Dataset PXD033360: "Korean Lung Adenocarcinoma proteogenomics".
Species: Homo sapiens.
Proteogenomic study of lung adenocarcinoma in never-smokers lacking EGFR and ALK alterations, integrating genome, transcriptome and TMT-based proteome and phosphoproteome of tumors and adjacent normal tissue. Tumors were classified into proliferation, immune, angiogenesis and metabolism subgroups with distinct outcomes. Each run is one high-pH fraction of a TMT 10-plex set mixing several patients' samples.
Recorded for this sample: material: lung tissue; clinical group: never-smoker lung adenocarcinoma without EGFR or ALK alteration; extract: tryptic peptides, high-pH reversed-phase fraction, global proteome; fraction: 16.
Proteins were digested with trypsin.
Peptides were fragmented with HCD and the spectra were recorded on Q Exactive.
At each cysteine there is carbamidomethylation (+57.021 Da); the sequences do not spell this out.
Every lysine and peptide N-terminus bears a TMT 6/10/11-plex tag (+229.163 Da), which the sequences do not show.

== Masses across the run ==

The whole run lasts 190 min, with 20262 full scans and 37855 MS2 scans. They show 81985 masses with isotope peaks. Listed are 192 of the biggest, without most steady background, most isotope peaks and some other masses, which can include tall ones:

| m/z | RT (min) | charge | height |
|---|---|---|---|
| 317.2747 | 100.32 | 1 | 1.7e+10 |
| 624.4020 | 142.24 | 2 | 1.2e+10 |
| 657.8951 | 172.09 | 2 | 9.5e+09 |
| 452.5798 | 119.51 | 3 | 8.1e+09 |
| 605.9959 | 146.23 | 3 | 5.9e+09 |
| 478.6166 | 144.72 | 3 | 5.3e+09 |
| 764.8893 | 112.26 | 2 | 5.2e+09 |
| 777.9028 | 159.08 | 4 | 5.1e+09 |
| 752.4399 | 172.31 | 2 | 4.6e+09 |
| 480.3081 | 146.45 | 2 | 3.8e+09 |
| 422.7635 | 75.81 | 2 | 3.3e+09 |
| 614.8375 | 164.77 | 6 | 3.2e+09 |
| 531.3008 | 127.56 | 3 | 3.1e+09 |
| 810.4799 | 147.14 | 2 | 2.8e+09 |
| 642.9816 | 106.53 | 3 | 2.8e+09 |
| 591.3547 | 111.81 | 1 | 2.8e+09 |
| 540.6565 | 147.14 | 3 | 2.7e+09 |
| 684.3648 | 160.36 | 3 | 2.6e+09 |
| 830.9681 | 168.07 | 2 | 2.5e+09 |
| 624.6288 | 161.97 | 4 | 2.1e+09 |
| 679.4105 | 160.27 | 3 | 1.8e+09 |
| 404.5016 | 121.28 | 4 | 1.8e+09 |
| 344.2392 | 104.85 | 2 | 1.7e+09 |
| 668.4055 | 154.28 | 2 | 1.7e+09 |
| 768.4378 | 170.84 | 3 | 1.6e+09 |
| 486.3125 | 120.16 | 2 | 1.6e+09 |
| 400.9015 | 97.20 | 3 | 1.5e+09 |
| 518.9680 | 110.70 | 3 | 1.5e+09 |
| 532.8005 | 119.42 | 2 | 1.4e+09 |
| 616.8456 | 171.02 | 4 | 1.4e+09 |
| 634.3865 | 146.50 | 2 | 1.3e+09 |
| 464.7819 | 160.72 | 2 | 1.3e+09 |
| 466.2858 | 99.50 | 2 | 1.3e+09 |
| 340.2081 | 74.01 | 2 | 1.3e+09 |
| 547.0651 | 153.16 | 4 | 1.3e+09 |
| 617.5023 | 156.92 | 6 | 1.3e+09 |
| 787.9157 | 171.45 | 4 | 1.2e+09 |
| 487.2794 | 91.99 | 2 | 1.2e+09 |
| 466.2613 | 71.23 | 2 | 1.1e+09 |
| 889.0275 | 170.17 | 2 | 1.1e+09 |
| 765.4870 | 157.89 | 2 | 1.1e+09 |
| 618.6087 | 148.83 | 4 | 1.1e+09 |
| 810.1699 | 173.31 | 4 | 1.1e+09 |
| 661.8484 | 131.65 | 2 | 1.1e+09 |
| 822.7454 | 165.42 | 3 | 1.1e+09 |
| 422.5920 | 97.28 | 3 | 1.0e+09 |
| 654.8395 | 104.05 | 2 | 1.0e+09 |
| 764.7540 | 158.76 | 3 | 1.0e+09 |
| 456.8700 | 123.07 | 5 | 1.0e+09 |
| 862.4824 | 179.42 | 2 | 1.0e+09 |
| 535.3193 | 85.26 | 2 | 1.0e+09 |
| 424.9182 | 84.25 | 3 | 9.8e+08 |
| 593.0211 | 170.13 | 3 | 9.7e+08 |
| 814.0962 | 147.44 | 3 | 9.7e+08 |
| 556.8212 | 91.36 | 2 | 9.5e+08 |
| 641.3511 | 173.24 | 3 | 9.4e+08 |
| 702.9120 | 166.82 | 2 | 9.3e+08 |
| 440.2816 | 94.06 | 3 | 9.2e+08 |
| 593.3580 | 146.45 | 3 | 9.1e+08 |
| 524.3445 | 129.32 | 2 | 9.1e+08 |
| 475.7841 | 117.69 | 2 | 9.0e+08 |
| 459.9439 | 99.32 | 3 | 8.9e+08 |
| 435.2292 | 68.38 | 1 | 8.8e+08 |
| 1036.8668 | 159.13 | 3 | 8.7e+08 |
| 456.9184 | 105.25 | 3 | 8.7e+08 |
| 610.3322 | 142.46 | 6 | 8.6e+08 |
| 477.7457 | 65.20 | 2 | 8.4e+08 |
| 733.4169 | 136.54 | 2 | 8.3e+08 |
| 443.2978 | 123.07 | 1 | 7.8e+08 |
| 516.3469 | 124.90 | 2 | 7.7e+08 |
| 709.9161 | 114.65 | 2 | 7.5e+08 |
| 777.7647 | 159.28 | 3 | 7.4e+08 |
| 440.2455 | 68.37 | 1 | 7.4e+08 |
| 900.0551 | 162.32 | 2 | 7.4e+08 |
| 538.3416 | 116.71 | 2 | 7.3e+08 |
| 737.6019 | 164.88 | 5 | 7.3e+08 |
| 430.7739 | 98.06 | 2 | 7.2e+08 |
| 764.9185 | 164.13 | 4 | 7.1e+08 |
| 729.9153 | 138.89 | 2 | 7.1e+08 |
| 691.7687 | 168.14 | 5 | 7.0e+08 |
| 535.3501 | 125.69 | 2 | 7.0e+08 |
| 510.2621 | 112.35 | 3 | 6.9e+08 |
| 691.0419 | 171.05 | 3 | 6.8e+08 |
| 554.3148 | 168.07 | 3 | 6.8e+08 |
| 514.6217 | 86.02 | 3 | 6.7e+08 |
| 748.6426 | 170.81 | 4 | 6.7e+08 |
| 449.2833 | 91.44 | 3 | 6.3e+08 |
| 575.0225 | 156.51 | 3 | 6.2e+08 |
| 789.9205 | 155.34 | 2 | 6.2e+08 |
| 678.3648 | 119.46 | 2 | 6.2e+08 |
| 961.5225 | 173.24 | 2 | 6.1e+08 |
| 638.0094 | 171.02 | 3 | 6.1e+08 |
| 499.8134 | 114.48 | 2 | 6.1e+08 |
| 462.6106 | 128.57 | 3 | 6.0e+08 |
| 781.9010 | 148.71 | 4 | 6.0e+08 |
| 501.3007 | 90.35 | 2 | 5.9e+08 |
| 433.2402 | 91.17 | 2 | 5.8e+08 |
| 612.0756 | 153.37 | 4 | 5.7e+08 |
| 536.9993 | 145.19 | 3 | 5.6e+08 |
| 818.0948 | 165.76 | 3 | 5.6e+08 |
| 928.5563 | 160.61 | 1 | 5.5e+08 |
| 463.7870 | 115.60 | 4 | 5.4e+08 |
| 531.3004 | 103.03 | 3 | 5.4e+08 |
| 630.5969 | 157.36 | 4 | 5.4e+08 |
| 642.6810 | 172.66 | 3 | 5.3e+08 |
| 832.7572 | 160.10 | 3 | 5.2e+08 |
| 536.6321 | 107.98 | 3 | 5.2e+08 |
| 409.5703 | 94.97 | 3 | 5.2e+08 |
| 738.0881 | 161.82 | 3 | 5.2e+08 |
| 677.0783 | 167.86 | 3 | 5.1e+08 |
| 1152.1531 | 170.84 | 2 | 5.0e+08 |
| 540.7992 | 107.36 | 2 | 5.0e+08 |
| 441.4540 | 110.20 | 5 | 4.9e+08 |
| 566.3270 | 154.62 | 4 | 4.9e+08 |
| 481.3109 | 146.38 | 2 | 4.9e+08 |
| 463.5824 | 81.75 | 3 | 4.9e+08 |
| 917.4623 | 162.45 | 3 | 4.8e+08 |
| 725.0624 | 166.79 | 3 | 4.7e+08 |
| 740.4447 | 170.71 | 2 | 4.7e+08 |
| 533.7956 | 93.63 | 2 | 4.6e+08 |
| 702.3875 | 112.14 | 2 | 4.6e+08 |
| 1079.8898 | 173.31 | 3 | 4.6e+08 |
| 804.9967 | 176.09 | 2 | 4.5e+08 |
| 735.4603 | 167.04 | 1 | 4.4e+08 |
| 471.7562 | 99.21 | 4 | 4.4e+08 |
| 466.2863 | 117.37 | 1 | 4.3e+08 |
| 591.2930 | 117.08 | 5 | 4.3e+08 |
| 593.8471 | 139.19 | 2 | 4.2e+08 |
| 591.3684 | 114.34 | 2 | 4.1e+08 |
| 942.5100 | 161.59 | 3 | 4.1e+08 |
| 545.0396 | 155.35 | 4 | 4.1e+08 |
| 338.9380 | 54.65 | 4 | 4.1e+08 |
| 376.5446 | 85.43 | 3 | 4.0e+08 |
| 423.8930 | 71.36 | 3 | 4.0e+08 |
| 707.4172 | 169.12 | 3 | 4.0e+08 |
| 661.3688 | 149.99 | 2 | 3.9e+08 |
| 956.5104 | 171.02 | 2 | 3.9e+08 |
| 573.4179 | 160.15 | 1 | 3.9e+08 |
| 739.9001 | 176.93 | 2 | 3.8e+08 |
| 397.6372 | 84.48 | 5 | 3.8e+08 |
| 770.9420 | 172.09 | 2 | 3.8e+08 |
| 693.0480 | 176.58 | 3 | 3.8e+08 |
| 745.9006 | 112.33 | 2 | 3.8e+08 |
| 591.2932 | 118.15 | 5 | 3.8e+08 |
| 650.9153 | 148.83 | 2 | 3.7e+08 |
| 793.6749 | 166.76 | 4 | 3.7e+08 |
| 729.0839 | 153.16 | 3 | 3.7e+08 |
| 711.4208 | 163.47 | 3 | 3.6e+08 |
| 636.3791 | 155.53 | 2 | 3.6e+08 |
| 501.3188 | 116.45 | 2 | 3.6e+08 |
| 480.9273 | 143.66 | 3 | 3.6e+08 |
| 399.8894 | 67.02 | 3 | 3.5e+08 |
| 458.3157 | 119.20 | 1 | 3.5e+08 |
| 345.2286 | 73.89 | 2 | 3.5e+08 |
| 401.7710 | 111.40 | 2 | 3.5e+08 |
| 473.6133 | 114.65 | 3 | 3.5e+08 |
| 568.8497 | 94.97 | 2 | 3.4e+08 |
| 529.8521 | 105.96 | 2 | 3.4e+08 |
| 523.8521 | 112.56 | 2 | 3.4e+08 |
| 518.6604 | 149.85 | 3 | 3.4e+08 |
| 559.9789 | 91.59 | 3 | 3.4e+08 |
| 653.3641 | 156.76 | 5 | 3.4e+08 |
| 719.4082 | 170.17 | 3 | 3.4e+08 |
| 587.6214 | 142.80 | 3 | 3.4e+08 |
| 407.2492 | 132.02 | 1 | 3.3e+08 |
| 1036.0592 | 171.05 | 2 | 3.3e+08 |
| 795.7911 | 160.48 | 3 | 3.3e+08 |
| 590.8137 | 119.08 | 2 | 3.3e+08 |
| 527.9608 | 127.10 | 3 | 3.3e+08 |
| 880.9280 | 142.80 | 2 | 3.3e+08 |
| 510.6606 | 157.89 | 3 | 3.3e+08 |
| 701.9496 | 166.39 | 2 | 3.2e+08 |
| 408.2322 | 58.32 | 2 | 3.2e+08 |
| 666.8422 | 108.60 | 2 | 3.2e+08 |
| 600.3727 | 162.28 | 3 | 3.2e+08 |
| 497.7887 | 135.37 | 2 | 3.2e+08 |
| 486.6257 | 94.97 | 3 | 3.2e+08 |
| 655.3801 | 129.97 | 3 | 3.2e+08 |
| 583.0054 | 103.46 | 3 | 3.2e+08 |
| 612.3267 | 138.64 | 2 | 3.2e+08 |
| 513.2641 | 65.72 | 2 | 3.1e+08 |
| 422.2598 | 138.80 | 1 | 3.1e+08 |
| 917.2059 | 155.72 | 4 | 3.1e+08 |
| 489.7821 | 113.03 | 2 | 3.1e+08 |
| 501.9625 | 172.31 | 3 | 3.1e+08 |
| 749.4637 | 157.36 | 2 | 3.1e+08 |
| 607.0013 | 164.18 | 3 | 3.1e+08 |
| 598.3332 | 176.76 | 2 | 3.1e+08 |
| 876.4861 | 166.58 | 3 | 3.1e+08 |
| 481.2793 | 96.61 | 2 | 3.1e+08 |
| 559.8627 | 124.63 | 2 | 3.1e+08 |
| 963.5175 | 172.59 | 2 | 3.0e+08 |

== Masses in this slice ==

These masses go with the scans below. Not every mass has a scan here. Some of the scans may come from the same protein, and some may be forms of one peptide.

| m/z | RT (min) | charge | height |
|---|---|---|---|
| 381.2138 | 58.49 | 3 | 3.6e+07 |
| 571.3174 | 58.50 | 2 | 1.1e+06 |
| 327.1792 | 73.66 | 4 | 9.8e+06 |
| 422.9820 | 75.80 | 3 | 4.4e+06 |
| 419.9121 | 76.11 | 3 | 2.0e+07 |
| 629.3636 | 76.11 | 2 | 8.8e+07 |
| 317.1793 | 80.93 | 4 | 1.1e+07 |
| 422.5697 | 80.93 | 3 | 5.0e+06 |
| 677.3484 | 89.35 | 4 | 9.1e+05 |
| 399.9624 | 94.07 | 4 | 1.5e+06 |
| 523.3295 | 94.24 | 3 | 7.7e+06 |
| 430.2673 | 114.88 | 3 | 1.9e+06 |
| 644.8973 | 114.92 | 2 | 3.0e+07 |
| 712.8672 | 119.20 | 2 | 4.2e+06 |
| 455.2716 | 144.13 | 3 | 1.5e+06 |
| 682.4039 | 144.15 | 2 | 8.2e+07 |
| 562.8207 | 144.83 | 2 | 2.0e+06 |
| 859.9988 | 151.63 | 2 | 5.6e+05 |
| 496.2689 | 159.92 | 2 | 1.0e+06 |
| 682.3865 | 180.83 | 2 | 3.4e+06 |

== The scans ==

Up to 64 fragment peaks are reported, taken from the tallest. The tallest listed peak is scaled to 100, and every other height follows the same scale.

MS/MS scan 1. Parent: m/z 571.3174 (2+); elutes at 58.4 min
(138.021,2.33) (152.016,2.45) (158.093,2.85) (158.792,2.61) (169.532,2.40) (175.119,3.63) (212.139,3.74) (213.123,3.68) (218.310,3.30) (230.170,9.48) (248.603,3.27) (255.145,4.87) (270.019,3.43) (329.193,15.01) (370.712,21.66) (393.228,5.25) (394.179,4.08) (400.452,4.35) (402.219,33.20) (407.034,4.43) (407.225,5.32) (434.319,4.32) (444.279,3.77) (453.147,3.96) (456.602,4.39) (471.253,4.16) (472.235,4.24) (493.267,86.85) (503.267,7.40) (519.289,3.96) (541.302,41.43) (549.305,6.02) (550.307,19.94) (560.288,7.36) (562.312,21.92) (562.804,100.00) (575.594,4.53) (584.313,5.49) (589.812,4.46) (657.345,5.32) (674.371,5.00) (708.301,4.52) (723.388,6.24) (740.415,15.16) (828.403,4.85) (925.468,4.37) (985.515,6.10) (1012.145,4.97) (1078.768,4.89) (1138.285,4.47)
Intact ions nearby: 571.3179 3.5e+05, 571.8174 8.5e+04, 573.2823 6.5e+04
Leading candidate: GDTGPRGPR (probable)
Source protein: Collagen alpha-1(I) chain (COL1A1, P02452)
Ion assignments: 175.119 -> y1, 329.193 -> y3, 740.415 -> y7, 370.712 -> y7²⁺, 402.219 -> b2, 503.267 -> b3, 560.288 -> b4, 657.345 -> b5, 407.225 -> b6²⁺, 158.093 -> y1-NH3, 255.145 -> y2-NH3, 723.388 -> y7-NH3, 562.312 -> precursor-H2O²⁺, 562.804 -> precursor-NH3²⁺, 230.170 -> cleaved tag

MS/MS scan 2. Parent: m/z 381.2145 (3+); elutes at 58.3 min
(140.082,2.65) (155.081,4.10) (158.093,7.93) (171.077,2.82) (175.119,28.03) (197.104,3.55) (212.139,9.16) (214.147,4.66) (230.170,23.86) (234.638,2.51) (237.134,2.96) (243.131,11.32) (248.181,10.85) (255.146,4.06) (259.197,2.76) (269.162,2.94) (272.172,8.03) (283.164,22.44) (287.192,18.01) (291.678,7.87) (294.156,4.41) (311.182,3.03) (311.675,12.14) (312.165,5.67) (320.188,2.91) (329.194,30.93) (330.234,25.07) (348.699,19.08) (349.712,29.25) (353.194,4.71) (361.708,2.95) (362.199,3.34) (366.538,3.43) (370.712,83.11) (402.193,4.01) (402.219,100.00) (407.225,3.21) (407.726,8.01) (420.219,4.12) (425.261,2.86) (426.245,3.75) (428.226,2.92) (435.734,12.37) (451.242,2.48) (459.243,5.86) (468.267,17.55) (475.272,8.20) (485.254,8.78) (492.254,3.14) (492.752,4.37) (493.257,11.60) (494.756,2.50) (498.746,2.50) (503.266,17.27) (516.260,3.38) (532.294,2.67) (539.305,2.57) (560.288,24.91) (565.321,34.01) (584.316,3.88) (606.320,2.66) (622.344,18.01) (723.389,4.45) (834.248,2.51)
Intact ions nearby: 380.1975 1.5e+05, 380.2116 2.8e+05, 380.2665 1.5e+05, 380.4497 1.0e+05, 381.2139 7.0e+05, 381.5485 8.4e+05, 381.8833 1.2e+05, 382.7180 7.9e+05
Same neutral mass as scan 1, at another charge and at about the same time. Shared peaks include scan 1's b2, b3, b4, b6²⁺, y1, y3 and y7²⁺.
Leading candidate: GDTGPRGPR (confident)
Source protein: Collagen alpha-1(I) chain (COL1A1, P02452)
Ion assignments: 175.119 -> y1, 272.172 -> y2, 329.194 -> y3, 291.678 -> y5²⁺, 320.188 -> y6²⁺, 370.712 -> y7²⁺, 428.226 -> y8²⁺, 287.192 -> b1, 402.219 -> b2, 503.266 -> b3, 560.288 -> b4, 407.225 -> b6²⁺, 435.734 -> b7²⁺, 158.093 -> y1-NH3, 255.146 -> y2-NH3, 311.182 -> y3-H2O, 312.165 -> y3-NH3, 468.267 -> y4-NH3, 234.638 -> y4-NH3²⁺, 565.321 -> y5-NH3, 283.164 -> y5-NH3²⁺, 622.344 -> y6-NH3, 311.675 -> y6-NH3²⁺, 723.389 -> y7-NH3, 361.708 -> y7-H2O²⁺, 362.199 -> y7-NH3²⁺, 485.254 -> b3-H2O, 259.197 -> a1, 475.272 -> a3, 532.294 -> a4, 155.081 -> int GP, 230.170 -> cleaved tag

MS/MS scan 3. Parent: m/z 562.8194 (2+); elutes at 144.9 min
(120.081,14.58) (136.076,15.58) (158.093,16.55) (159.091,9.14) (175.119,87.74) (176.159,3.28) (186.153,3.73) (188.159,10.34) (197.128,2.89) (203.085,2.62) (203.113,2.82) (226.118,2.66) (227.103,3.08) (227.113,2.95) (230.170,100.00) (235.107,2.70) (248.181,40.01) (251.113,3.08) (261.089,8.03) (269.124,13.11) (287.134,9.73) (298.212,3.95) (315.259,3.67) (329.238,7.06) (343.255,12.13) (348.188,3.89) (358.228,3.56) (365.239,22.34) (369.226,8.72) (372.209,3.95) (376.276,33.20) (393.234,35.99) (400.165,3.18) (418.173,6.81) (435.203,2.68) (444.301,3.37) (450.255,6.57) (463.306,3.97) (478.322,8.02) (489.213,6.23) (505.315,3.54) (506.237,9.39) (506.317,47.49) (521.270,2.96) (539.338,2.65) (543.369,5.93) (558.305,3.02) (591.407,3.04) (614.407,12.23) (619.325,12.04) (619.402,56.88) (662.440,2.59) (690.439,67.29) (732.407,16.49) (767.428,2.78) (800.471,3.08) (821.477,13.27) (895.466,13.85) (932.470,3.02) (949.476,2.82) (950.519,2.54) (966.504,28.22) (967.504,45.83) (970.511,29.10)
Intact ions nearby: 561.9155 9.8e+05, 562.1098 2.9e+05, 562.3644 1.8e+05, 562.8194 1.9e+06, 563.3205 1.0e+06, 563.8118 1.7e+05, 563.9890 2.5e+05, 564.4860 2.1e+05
Leading candidate: YLLAMER (confident)
Source protein: Spliceosome associated factor 3, U4/U6 recycling protein (SART3, Q15020)
Ion assignments: 175.119 -> y1, 435.203 -> y3, 506.237 -> y4, 619.325 -> y5, 732.407 -> y6, 393.234 -> b1, 506.317 -> b2, 619.402 -> b3, 690.439 -> b4, 821.477 -> b5, 950.519 -> b6, 158.093 -> y1-NH3, 287.134 -> y2-NH3, 418.173 -> y3-NH3, 489.213 -> y4-NH3, 365.239 -> a1, 478.322 -> a2, 591.407 -> a3, 662.440 -> a4, 203.085 -> int AM, 261.089 -> int ME, 298.212 -> int LLA, 136.076 -> imm. Y, 230.170 -> cleaved tag

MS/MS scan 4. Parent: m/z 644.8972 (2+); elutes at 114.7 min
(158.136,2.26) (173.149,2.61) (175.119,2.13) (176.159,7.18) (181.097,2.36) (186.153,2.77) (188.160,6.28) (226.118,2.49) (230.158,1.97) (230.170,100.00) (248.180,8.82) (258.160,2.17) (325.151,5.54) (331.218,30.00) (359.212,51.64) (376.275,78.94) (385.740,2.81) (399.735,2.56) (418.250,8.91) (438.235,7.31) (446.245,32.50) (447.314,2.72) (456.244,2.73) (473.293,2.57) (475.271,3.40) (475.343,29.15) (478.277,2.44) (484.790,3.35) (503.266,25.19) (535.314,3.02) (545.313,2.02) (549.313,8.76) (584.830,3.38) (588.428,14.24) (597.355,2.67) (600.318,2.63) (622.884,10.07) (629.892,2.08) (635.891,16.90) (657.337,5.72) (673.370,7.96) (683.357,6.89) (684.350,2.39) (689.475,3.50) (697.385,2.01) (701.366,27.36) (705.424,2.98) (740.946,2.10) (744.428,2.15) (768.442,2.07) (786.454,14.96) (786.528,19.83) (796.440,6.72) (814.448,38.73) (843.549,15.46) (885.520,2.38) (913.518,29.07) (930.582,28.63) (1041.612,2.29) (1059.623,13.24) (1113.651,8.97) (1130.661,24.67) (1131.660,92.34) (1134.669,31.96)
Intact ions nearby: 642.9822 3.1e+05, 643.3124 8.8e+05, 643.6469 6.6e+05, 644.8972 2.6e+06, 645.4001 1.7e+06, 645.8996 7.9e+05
Leading candidate: ESGPTLVK (confident)
Source protein: Immunoglobulin heavy variable 2-5 (IGHV2-5, P01817)
Ion assignments: 376.275 -> y1, 475.343 -> y2, 588.428 -> y3, 689.475 -> y4, 786.528 -> y5, 843.549 -> y6, 930.582 -> y7, 359.212 -> b1, 446.245 -> b2, 503.266 -> b3, 600.318 -> b4, 701.366 -> b5, 814.448 -> b6, 913.518 -> b7, 683.357 -> b5-H2O, 796.440 -> b6-H2O, 331.218 -> a1, 418.250 -> a2, 475.271 -> a3, 673.370 -> a5, 786.454 -> a6, 885.520 -> a7, 635.891 -> precursor-H2O²⁺, 230.170 -> cleaved tag

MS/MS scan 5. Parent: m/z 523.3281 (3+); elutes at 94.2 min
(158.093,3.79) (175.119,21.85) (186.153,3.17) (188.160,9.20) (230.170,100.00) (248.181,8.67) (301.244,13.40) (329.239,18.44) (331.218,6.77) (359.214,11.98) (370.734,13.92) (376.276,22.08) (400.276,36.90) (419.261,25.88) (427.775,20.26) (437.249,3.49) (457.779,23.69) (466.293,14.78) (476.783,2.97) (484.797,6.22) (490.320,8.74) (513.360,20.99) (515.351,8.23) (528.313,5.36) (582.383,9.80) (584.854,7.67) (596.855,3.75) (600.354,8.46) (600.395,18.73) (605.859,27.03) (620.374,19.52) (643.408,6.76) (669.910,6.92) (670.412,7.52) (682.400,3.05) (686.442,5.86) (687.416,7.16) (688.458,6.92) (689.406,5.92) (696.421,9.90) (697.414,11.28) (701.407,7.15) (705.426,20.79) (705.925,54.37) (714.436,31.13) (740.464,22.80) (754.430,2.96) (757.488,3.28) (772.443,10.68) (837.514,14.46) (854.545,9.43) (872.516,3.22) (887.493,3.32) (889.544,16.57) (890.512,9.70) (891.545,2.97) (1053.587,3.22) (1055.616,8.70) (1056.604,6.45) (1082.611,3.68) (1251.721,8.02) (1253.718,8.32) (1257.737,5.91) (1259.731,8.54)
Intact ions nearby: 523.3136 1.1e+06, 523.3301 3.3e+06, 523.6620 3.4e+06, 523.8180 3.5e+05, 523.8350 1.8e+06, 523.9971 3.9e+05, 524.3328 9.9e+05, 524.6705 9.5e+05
Leading candidate: VAISNPPQRK (confident)
Source protein: Spliceosome associated factor 3, U4/U6 recycling protein (SART3, Q15020)
Ion assignments: 376.276 -> y1, 757.488 -> y4, 854.545 -> y5, 427.775 -> y5²⁺, 484.797 -> y6²⁺, 1055.616 -> y7, 528.313 -> y7²⁺, 584.854 -> y8²⁺, 620.374 -> y9²⁺, 329.239 -> b1, 400.276 -> b2, 513.360 -> b3, 600.395 -> b4, 714.436 -> b5, 596.855 -> b9²⁺, 515.351 -> y2-NH3, 643.408 -> y3-NH3, 740.464 -> y4-NH3, 370.734 -> y4-NH3²⁺, 837.514 -> y5-NH3, 419.261 -> y5-NH3²⁺, 582.383 -> b4-H2O, 696.421 -> b5-H2O, 697.414 -> b5-NH3, 301.244 -> a1, 686.442 -> a5, 230.170 -> cleaved tag

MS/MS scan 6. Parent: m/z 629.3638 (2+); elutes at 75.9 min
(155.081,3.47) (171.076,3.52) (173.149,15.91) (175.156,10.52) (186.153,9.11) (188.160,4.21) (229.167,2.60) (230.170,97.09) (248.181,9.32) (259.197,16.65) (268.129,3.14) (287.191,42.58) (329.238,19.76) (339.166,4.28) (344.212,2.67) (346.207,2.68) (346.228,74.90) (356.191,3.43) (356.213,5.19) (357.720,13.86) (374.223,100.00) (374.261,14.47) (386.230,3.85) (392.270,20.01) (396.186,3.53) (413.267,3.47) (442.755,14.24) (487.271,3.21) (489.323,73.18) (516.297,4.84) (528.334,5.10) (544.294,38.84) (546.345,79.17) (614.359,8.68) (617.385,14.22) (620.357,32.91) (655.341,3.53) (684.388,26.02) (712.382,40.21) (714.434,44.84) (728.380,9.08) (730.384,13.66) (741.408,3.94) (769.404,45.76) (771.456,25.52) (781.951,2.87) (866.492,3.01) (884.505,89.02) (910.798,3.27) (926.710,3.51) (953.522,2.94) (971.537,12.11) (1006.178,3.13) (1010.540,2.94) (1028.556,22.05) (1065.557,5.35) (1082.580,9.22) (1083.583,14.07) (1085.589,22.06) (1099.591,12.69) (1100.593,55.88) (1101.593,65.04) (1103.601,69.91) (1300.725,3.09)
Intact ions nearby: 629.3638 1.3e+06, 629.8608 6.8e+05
Leading candidate: GSP[+15.9949]GPAGP[+15.9949]K (probable)
Source protein: Collagen alpha-1(I) chain (COL1A1, P02452)
Ion assignments: 489.323 -> y2, 546.345 -> y3, 617.385 -> y4, 714.434 -> y5, 357.720 -> y5²⁺, 771.456 -> y6, 386.230 -> y6²⁺, 884.505 -> y7, 442.755 -> y7²⁺, 971.537 -> y8, 287.191 -> b1, 374.223 -> b2, 487.271 -> b3, 544.294 -> b4, 712.382 -> b6, 769.404 -> b7, 528.334 -> y3-H2O, 953.522 -> y8-H2O, 356.213 -> b2-H2O, 259.197 -> a1, 346.228 -> a2, 516.297 -> a4, 684.388 -> a6, 741.408 -> a7, 620.357 -> precursor-H2O²⁺, 155.081 -> int GP, 171.076 -> int P[+15.9949]G, 268.129 -> int P[+15.9949]GP, 339.166 -> int P[+15.9949]GPA, 396.186 -> int P[+15.9949]GPAG, 230.170 -> cleaved tag

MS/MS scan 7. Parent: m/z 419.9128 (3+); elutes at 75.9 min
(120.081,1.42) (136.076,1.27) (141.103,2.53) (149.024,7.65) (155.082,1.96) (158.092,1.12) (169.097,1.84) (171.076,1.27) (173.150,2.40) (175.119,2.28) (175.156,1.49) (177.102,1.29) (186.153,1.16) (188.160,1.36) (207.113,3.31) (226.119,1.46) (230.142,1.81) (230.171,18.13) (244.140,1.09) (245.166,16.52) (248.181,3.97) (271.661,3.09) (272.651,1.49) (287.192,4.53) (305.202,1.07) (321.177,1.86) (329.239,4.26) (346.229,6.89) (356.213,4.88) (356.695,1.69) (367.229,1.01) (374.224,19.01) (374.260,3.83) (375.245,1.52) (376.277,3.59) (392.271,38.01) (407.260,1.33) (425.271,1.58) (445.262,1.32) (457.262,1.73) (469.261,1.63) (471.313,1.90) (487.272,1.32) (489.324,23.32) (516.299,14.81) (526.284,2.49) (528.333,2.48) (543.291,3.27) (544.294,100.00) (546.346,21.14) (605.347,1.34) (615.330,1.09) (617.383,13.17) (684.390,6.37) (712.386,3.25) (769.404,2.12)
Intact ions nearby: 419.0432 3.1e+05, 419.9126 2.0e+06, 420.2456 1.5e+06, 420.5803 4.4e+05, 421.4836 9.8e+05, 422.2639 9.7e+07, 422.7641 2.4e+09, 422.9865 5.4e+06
Same neutral mass as scan 6, in a different charge state and at about the same time. Recurring here: that scan's b2, b3, b4, b6, b7, y2, y3 and y4.
Leading candidate: GSP[+15.9949]GPAGP[+15.9949]K (probable)
Source protein: Collagen alpha-1(I) chain (COL1A1, P02452)
Ion assignments: 376.277 -> y1, 489.324 -> y2, 245.166 -> y2²⁺, 546.346 -> y3, 617.383 -> y4, 287.192 -> b1, 374.224 -> b2, 487.272 -> b3, 544.294 -> b4, 712.386 -> b6, 769.404 -> b7, 471.313 -> y2-H2O, 528.333 -> y3-H2O, 356.213 -> b2-H2O, 469.261 -> b3-H2O, 526.284 -> b4-H2O, 346.229 -> a2, 516.299 -> a4, 684.390 -> a6, 141.103 -> int PA-CO, 155.082 -> int GP, 169.097 -> int PA, 171.076 -> int P[+15.9949]G, 226.119 -> int GPA, 230.171 -> cleaved tag

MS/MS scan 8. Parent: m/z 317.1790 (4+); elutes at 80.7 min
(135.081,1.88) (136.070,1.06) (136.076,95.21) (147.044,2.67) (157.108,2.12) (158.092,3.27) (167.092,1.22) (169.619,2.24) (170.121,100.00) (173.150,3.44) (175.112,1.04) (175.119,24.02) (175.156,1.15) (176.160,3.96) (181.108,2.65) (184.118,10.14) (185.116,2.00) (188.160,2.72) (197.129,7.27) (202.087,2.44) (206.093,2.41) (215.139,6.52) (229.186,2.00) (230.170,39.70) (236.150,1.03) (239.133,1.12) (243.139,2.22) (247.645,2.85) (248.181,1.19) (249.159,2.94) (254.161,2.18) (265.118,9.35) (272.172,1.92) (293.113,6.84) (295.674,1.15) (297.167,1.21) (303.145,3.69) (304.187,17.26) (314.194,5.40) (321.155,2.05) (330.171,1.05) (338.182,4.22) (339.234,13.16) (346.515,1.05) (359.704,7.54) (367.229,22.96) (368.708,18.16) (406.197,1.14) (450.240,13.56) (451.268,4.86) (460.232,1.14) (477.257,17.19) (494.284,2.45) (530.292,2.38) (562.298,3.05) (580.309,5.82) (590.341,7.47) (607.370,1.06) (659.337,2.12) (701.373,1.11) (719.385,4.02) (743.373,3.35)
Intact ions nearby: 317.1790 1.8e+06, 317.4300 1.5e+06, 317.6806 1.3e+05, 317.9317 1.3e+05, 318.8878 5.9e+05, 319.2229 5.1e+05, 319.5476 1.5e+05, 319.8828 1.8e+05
Leading candidate: HYELYRR (confident)
Source protein: Septin-11 (SEPTIN11, Q9NVA2) (or a close relative)
Ion assignments: 175.119 -> y1, 494.284 -> y3, 247.645 -> y3²⁺, 607.370 -> y4, 304.187 -> y4²⁺, 368.708 -> y5²⁺, 450.240 -> y6²⁺, 367.229 -> b1, 184.118 -> b1²⁺, 530.292 -> b2, 659.337 -> b3, 330.171 -> b3²⁺, 157.108 -> y1-H2O, 158.092 -> y1-NH3, 314.194 -> y2-NH3, 477.257 -> y3-NH3, 239.133 -> y3-NH3²⁺, 590.341 -> y4-NH3, 295.674 -> y4-NH3²⁺, 719.385 -> y5-NH3, 359.704 -> y5-H2O²⁺, 339.234 -> a1, 265.118 -> int YE-CO, 293.113 -> int YE, 406.197 -> int YEL, 562.298 -> int ELYR, 136.076 -> imm. Y, 230.170 -> cleaved tag

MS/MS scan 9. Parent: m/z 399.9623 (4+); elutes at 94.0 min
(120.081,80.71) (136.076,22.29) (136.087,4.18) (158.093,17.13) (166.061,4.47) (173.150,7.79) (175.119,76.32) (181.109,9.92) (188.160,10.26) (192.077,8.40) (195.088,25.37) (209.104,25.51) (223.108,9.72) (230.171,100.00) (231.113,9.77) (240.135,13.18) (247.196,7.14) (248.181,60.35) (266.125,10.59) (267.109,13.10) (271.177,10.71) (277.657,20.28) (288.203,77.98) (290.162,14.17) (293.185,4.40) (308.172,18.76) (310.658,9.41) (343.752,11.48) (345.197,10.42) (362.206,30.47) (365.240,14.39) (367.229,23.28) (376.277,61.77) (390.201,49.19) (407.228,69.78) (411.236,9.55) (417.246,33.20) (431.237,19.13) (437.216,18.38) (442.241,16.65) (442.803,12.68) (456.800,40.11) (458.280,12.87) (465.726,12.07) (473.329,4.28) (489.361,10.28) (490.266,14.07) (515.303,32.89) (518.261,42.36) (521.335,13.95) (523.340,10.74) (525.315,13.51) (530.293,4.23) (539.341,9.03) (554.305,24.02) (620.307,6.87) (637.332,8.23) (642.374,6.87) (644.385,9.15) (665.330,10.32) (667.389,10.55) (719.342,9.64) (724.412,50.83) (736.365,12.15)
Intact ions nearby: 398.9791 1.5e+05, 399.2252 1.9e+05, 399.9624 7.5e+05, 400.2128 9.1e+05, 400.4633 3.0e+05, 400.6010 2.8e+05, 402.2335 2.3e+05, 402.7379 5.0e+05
Leading candidate: CQFAHGIHELR (confident)
Source protein: mRNA decay activator protein ZFP36L1 (ZFP36L1, Q07352)
Ion assignments: 175.119 -> y1, 288.203 -> y2, 417.246 -> y3, 554.305 -> y4, 277.657 -> y4²⁺, 667.389 -> y5, 724.412 -> y6, 431.237 -> y7²⁺, 390.201 -> b1, 518.261 -> b2, 665.330 -> b3, 736.365 -> b4, 437.216 -> b5²⁺, 465.726 -> b6²⁺, 158.093 -> y1-NH3, 271.177 -> y2-NH3, 719.342 -> b4-NH3, 362.206 -> a1, 490.266 -> a2, 637.332 -> a3, 181.109 -> int AH-CO, 195.088 -> int HG, 209.104 -> int AH, 266.125 -> int AHG, 267.109 -> int HE, 308.172 -> int HGI, 120.081 -> imm. F, 230.171 -> cleaved tag

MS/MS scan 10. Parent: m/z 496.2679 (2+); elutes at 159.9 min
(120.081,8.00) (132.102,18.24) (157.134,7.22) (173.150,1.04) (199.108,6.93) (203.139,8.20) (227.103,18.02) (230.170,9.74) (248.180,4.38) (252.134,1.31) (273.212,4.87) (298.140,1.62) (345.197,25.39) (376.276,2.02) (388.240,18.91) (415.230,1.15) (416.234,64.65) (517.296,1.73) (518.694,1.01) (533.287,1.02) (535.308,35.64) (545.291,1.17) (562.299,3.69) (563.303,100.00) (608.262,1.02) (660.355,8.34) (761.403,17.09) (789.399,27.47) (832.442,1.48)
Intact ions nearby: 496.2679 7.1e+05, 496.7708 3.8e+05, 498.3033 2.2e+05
Leading candidate: DAFPEAI (confident)
Source protein: NADH dehydrogenase [ubiquinone] 1 alpha subcomplex subunit 9, mitochondrial (NDUFA9, Q16795)
Ion assignments: 132.102 -> y1, 203.139 -> y2, 345.197 -> b1, 416.234 -> b2, 563.303 -> b3, 660.355 -> b4, 789.399 -> b5, 545.291 -> b3-H2O, 388.240 -> a2, 535.308 -> a3, 761.403 -> a5, 199.108 -> int PE-CO, 227.103 -> int PE, 298.140 -> int PEA, 120.081 -> imm. F, 230.170 -> cleaved tag

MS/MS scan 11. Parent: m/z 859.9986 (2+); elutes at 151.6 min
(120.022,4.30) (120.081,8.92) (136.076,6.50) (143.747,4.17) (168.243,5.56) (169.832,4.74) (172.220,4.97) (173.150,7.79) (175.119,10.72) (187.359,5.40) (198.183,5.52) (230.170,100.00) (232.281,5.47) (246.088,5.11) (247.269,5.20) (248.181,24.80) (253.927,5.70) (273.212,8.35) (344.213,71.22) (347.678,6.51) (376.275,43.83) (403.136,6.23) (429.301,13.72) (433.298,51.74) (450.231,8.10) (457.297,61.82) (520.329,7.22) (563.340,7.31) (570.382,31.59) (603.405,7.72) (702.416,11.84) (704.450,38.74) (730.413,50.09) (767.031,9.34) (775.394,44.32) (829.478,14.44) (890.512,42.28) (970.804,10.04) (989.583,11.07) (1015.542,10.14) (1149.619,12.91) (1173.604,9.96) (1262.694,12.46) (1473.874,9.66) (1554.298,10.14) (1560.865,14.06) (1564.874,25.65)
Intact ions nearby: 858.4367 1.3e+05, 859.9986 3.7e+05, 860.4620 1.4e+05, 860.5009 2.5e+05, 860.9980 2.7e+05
Leading candidate: NILCVGETGIGK (likely); else NILCVGETGLGK (unlikely)
Source protein: Septin-11 (SEPTIN11, Q9NVA2) (or a close relative)
Ion assignments for the first candidate: 376.275 -> y1, 433.298 -> y2, 603.405 -> y4, 704.450 -> y5, 890.512 -> y7, 989.583 -> y8, 1149.619 -> y9, 1262.694 -> y10, 344.213 -> b1, 457.297 -> b2, 570.382 -> b3, 730.413 -> b4, 829.478 -> b5, 1015.542 -> b7, 1173.604 -> b9, 429.301 -> a2, 702.416 -> a4, 230.170 -> cleaved tag

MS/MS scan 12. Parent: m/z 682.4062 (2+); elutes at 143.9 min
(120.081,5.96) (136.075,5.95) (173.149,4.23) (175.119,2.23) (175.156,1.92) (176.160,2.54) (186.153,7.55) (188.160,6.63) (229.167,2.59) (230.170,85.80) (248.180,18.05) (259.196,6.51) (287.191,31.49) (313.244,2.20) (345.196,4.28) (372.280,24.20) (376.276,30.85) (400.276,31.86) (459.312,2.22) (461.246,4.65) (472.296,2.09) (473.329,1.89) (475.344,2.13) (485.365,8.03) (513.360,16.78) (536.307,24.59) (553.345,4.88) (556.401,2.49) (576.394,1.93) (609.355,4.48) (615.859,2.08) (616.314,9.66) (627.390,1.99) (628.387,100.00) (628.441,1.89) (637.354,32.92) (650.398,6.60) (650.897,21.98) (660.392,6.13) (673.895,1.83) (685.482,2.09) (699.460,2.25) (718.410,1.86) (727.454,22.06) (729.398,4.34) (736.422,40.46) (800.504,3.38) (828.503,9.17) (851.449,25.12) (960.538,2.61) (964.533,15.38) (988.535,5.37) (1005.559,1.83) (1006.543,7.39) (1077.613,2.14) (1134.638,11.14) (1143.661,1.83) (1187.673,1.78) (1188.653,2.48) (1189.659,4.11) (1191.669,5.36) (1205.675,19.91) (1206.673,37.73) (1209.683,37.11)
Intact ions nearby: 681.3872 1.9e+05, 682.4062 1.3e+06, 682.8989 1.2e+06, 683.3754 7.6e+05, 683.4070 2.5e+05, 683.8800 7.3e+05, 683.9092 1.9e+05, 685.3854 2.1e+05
Leading candidate: GLLDVTCK (confident)
Source protein: S-phase kinase-associated protein 1 (SKP1, P63208)
Ion assignments: 376.276 -> y1, 536.307 -> y2, 637.354 -> y3, 736.422 -> y4, 851.449 -> y5, 964.533 -> y6, 1077.613 -> y7, 287.191 -> b1, 400.276 -> b2, 513.360 -> b3, 628.387 -> b4, 727.454 -> b5, 828.503 -> b6, 988.535 -> b7, 718.410 -> y4-H2O, 259.196 -> a1, 372.280 -> a2, 485.365 -> a3, 699.460 -> a5, 800.504 -> a6, 960.538 -> a7, 673.895 -> precursor-NH3²⁺, 230.170 -> cleaved tag

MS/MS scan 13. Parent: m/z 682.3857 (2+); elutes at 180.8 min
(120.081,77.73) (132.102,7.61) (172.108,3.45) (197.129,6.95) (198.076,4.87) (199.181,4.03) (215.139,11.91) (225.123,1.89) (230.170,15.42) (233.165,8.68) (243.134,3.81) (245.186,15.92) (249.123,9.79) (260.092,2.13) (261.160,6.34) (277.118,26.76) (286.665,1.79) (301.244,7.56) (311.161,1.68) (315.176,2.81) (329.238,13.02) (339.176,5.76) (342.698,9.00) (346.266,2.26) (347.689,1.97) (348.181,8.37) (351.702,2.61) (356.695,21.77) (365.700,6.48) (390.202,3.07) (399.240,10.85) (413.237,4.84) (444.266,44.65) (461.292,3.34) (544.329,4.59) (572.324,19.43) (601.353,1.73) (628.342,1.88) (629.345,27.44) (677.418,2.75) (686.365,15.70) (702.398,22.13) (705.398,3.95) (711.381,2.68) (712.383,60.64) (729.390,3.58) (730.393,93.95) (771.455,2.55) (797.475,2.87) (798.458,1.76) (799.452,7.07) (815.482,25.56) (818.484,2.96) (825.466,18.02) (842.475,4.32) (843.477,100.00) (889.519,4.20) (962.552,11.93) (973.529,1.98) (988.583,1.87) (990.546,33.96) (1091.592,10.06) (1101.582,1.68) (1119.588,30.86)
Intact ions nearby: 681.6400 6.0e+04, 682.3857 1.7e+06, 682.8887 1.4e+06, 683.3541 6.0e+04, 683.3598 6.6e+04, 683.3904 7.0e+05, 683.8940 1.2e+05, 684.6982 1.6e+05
Leading candidate: VDQGTLFELI (confident)
Source protein: S-phase kinase-associated protein 1 (SKP1, P63208)
Ion assignments: 132.102 -> y1, 245.186 -> y2, 329.238 -> b1, 444.266 -> b2, 572.324 -> b3, 629.345 -> b4, 730.393 -> b5, 843.477 -> b6, 990.546 -> b7, 1119.588 -> b8, 712.383 -> b5-H2O, 825.466 -> b6-H2O, 1101.582 -> b8-H2O, 301.244 -> a1, 544.329 -> a3, 601.353 -> a4, 702.398 -> a5, 815.482 -> a6, 962.552 -> a7, 1091.592 -> a8, 197.129 -> int TL-H2O, 215.139 -> int TL, 225.123 -> int EL-H2O, 233.165 -> int LF-CO, 243.134 -> int EL, 249.123 -> int FE-CO, 261.160 -> int LF, 277.118 -> int FE, 390.202 -> int LFE, 120.081 -> imm. F, 230.170 -> cleaved tag

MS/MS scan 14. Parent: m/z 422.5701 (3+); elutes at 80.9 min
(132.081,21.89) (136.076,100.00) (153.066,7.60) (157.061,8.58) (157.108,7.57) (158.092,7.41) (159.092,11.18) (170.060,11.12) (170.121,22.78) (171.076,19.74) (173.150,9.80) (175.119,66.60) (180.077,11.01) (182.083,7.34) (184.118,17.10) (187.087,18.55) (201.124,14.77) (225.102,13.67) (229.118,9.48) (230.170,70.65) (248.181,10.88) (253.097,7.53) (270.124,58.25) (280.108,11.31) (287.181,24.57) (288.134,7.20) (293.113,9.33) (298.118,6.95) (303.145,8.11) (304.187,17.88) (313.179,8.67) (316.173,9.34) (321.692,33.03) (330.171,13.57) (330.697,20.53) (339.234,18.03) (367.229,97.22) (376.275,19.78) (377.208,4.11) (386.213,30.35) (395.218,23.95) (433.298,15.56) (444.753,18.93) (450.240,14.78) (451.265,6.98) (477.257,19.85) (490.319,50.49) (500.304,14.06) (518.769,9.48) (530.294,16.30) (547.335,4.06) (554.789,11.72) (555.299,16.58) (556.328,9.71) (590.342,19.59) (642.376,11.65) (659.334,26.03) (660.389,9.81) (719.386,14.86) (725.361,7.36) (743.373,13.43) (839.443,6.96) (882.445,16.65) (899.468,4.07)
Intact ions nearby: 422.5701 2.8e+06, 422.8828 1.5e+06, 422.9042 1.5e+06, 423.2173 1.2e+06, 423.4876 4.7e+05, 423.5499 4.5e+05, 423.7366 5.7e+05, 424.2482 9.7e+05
The same neutral mass as scan 8, at another charge and at about the same time. Shared peaks include that scan's b1, b1²⁺, b2, b3, b3²⁺, y1, y4²⁺ and y6²⁺.
Leading candidate: HYELYRR (probable)
Source protein: Septin-11 (SEPTIN11, Q9NVA2) (or a close relative)
Ion assignments: 175.119 -> y1, 304.187 -> y4²⁺, 899.468 -> y6, 450.240 -> y6²⁺, 367.229 -> b1, 184.118 -> b1²⁺, 530.294 -> b2, 659.334 -> b3, 330.171 -> b3²⁺, 157.108 -> y1-H2O, 158.092 -> y1-NH3, 477.257 -> y3-NH3, 590.342 -> y4-NH3, 719.386 -> y5-NH3, 882.445 -> y6-NH3, 339.234 -> a1, 136.076 -> imm. Y, 230.170 -> cleaved tag

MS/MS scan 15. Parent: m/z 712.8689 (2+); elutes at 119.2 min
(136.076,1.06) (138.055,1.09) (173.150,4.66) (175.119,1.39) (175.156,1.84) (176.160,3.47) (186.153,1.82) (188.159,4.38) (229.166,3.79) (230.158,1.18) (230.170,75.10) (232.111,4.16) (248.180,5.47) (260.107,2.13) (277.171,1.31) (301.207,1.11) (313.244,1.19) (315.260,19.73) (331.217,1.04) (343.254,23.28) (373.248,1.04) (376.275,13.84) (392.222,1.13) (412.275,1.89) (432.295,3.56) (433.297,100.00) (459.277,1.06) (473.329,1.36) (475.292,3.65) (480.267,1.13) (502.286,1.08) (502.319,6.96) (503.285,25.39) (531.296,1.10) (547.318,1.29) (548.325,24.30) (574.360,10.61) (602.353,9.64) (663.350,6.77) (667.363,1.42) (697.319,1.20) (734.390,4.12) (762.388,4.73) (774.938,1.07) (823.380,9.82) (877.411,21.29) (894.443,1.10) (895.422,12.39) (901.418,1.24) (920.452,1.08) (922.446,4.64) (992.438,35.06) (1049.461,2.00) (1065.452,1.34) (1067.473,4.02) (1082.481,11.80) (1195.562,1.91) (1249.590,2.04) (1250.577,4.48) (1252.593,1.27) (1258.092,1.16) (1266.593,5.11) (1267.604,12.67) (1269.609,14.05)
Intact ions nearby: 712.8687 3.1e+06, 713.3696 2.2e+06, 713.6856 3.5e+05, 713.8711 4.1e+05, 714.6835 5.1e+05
Leading candidate: ICVCDN[+0.9840]GK (confident)
Source protein: Collagen alpha-1(I) chain (COL1A1, P02452)
Ion assignments: 376.275 -> y1, 433.297 -> y2, 548.325 -> y3, 663.350 -> y4, 823.380 -> y5, 922.446 -> y6, 1082.481 -> y7, 343.254 -> b1, 503.285 -> b2, 602.353 -> b3, 762.388 -> b4, 877.411 -> b5, 992.438 -> b6, 1049.461 -> b7, 531.296 -> y3-NH3, 1065.452 -> y7-NH3, 315.260 -> a1, 475.292 -> a2, 574.360 -> a3, 734.390 -> a4, 232.111 -> int CV-CO, 260.107 -> int CV, 230.170 -> cleaved tag

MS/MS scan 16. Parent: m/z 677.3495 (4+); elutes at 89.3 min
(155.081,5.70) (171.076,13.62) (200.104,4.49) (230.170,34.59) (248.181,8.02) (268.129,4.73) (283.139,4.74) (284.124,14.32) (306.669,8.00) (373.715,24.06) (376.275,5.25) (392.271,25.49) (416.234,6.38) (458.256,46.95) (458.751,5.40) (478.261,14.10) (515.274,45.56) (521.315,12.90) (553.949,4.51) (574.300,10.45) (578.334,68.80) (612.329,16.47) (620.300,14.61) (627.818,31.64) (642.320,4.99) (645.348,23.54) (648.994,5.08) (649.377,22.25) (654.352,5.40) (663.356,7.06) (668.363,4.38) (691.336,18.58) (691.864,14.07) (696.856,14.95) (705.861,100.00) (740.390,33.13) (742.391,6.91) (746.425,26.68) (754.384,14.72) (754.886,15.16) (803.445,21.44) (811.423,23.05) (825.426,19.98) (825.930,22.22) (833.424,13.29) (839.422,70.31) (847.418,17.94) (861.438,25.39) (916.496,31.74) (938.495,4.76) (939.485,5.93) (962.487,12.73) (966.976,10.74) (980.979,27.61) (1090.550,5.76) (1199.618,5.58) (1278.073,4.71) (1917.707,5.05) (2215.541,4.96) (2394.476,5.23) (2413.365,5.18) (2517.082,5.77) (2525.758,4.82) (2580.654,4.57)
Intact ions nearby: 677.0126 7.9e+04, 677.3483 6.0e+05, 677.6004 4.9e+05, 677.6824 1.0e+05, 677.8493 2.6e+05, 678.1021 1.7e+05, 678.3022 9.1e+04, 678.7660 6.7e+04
Leading candidate: unidentified

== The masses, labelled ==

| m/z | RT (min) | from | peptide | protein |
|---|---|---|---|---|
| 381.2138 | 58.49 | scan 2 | GDTGPRGPR | COL1A1 |
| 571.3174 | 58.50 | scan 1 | GDTGPRGPR | COL1A1 |
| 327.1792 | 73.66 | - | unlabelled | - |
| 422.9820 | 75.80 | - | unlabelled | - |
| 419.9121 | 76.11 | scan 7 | GSP[+15.9949]GPAGP[+15.9949]K | COL1A1 |
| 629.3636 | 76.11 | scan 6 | GSP[+15.9949]GPAGP[+15.9949]K | COL1A1 |
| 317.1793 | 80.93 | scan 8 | HYELYRR | SEPTIN11 (or a close relative) |
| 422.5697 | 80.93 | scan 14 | HYELYRR | SEPTIN11 (or a close relative) |
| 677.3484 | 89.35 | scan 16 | unlabelled | - |
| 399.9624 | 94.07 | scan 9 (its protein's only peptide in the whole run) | CQFAHGIHELR | ZFP36L1 (rests on one peptide) |
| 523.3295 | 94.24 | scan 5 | VAISNPPQRK | SART3 |
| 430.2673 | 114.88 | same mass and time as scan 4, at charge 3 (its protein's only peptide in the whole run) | ESGPTLVK | IGHV2-5 (rests on one peptide) |
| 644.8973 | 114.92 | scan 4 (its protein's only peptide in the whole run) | ESGPTLVK | IGHV2-5 (rests on one peptide) |
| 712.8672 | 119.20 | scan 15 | ICVCDN[+0.9840]GK | COL1A1 |
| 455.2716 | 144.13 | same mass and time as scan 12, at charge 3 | GLLDVTCK | SKP1 |
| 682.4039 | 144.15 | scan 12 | GLLDVTCK | SKP1 |
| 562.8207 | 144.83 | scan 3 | YLLAMER | SART3 |
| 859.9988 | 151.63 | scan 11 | NILCVGETGIGK (I or L uncertain) | SEPTIN11 (or a close relative) |
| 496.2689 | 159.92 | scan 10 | DAFPEAI | NDUFA9 |
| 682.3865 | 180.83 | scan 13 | VDQGTLFELI | SKP1 |

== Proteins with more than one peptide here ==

- Scans 1, 2, 6, 7 and 15: 3 peptides of Collagen alpha-1(I) chain (COL1A1, P02452). These scans cover residues 60-67, 115-123 and 512-520 of its 1464 residues.
- Scans 3 and 5: 2 peptides of Spliceosome associated factor 3, U4/U6 recycling protein (SART3, Q15020). These scans cover residues 385-391 and 873-882 of its 963 residues.
- Scans 8, 11 and 14: 2 peptides of Septin-11 (SEPTIN11, Q9NVA2). These scans cover residues 43-54 and 293-299 of its 429 residues. Each could also come from a close relative.
- Scans 12 and 13: 2 peptides of S-phase kinase-associated protein 1 (SKP1, P63208). These scans cover residues 95-104 and 114-121 of its 163 residues.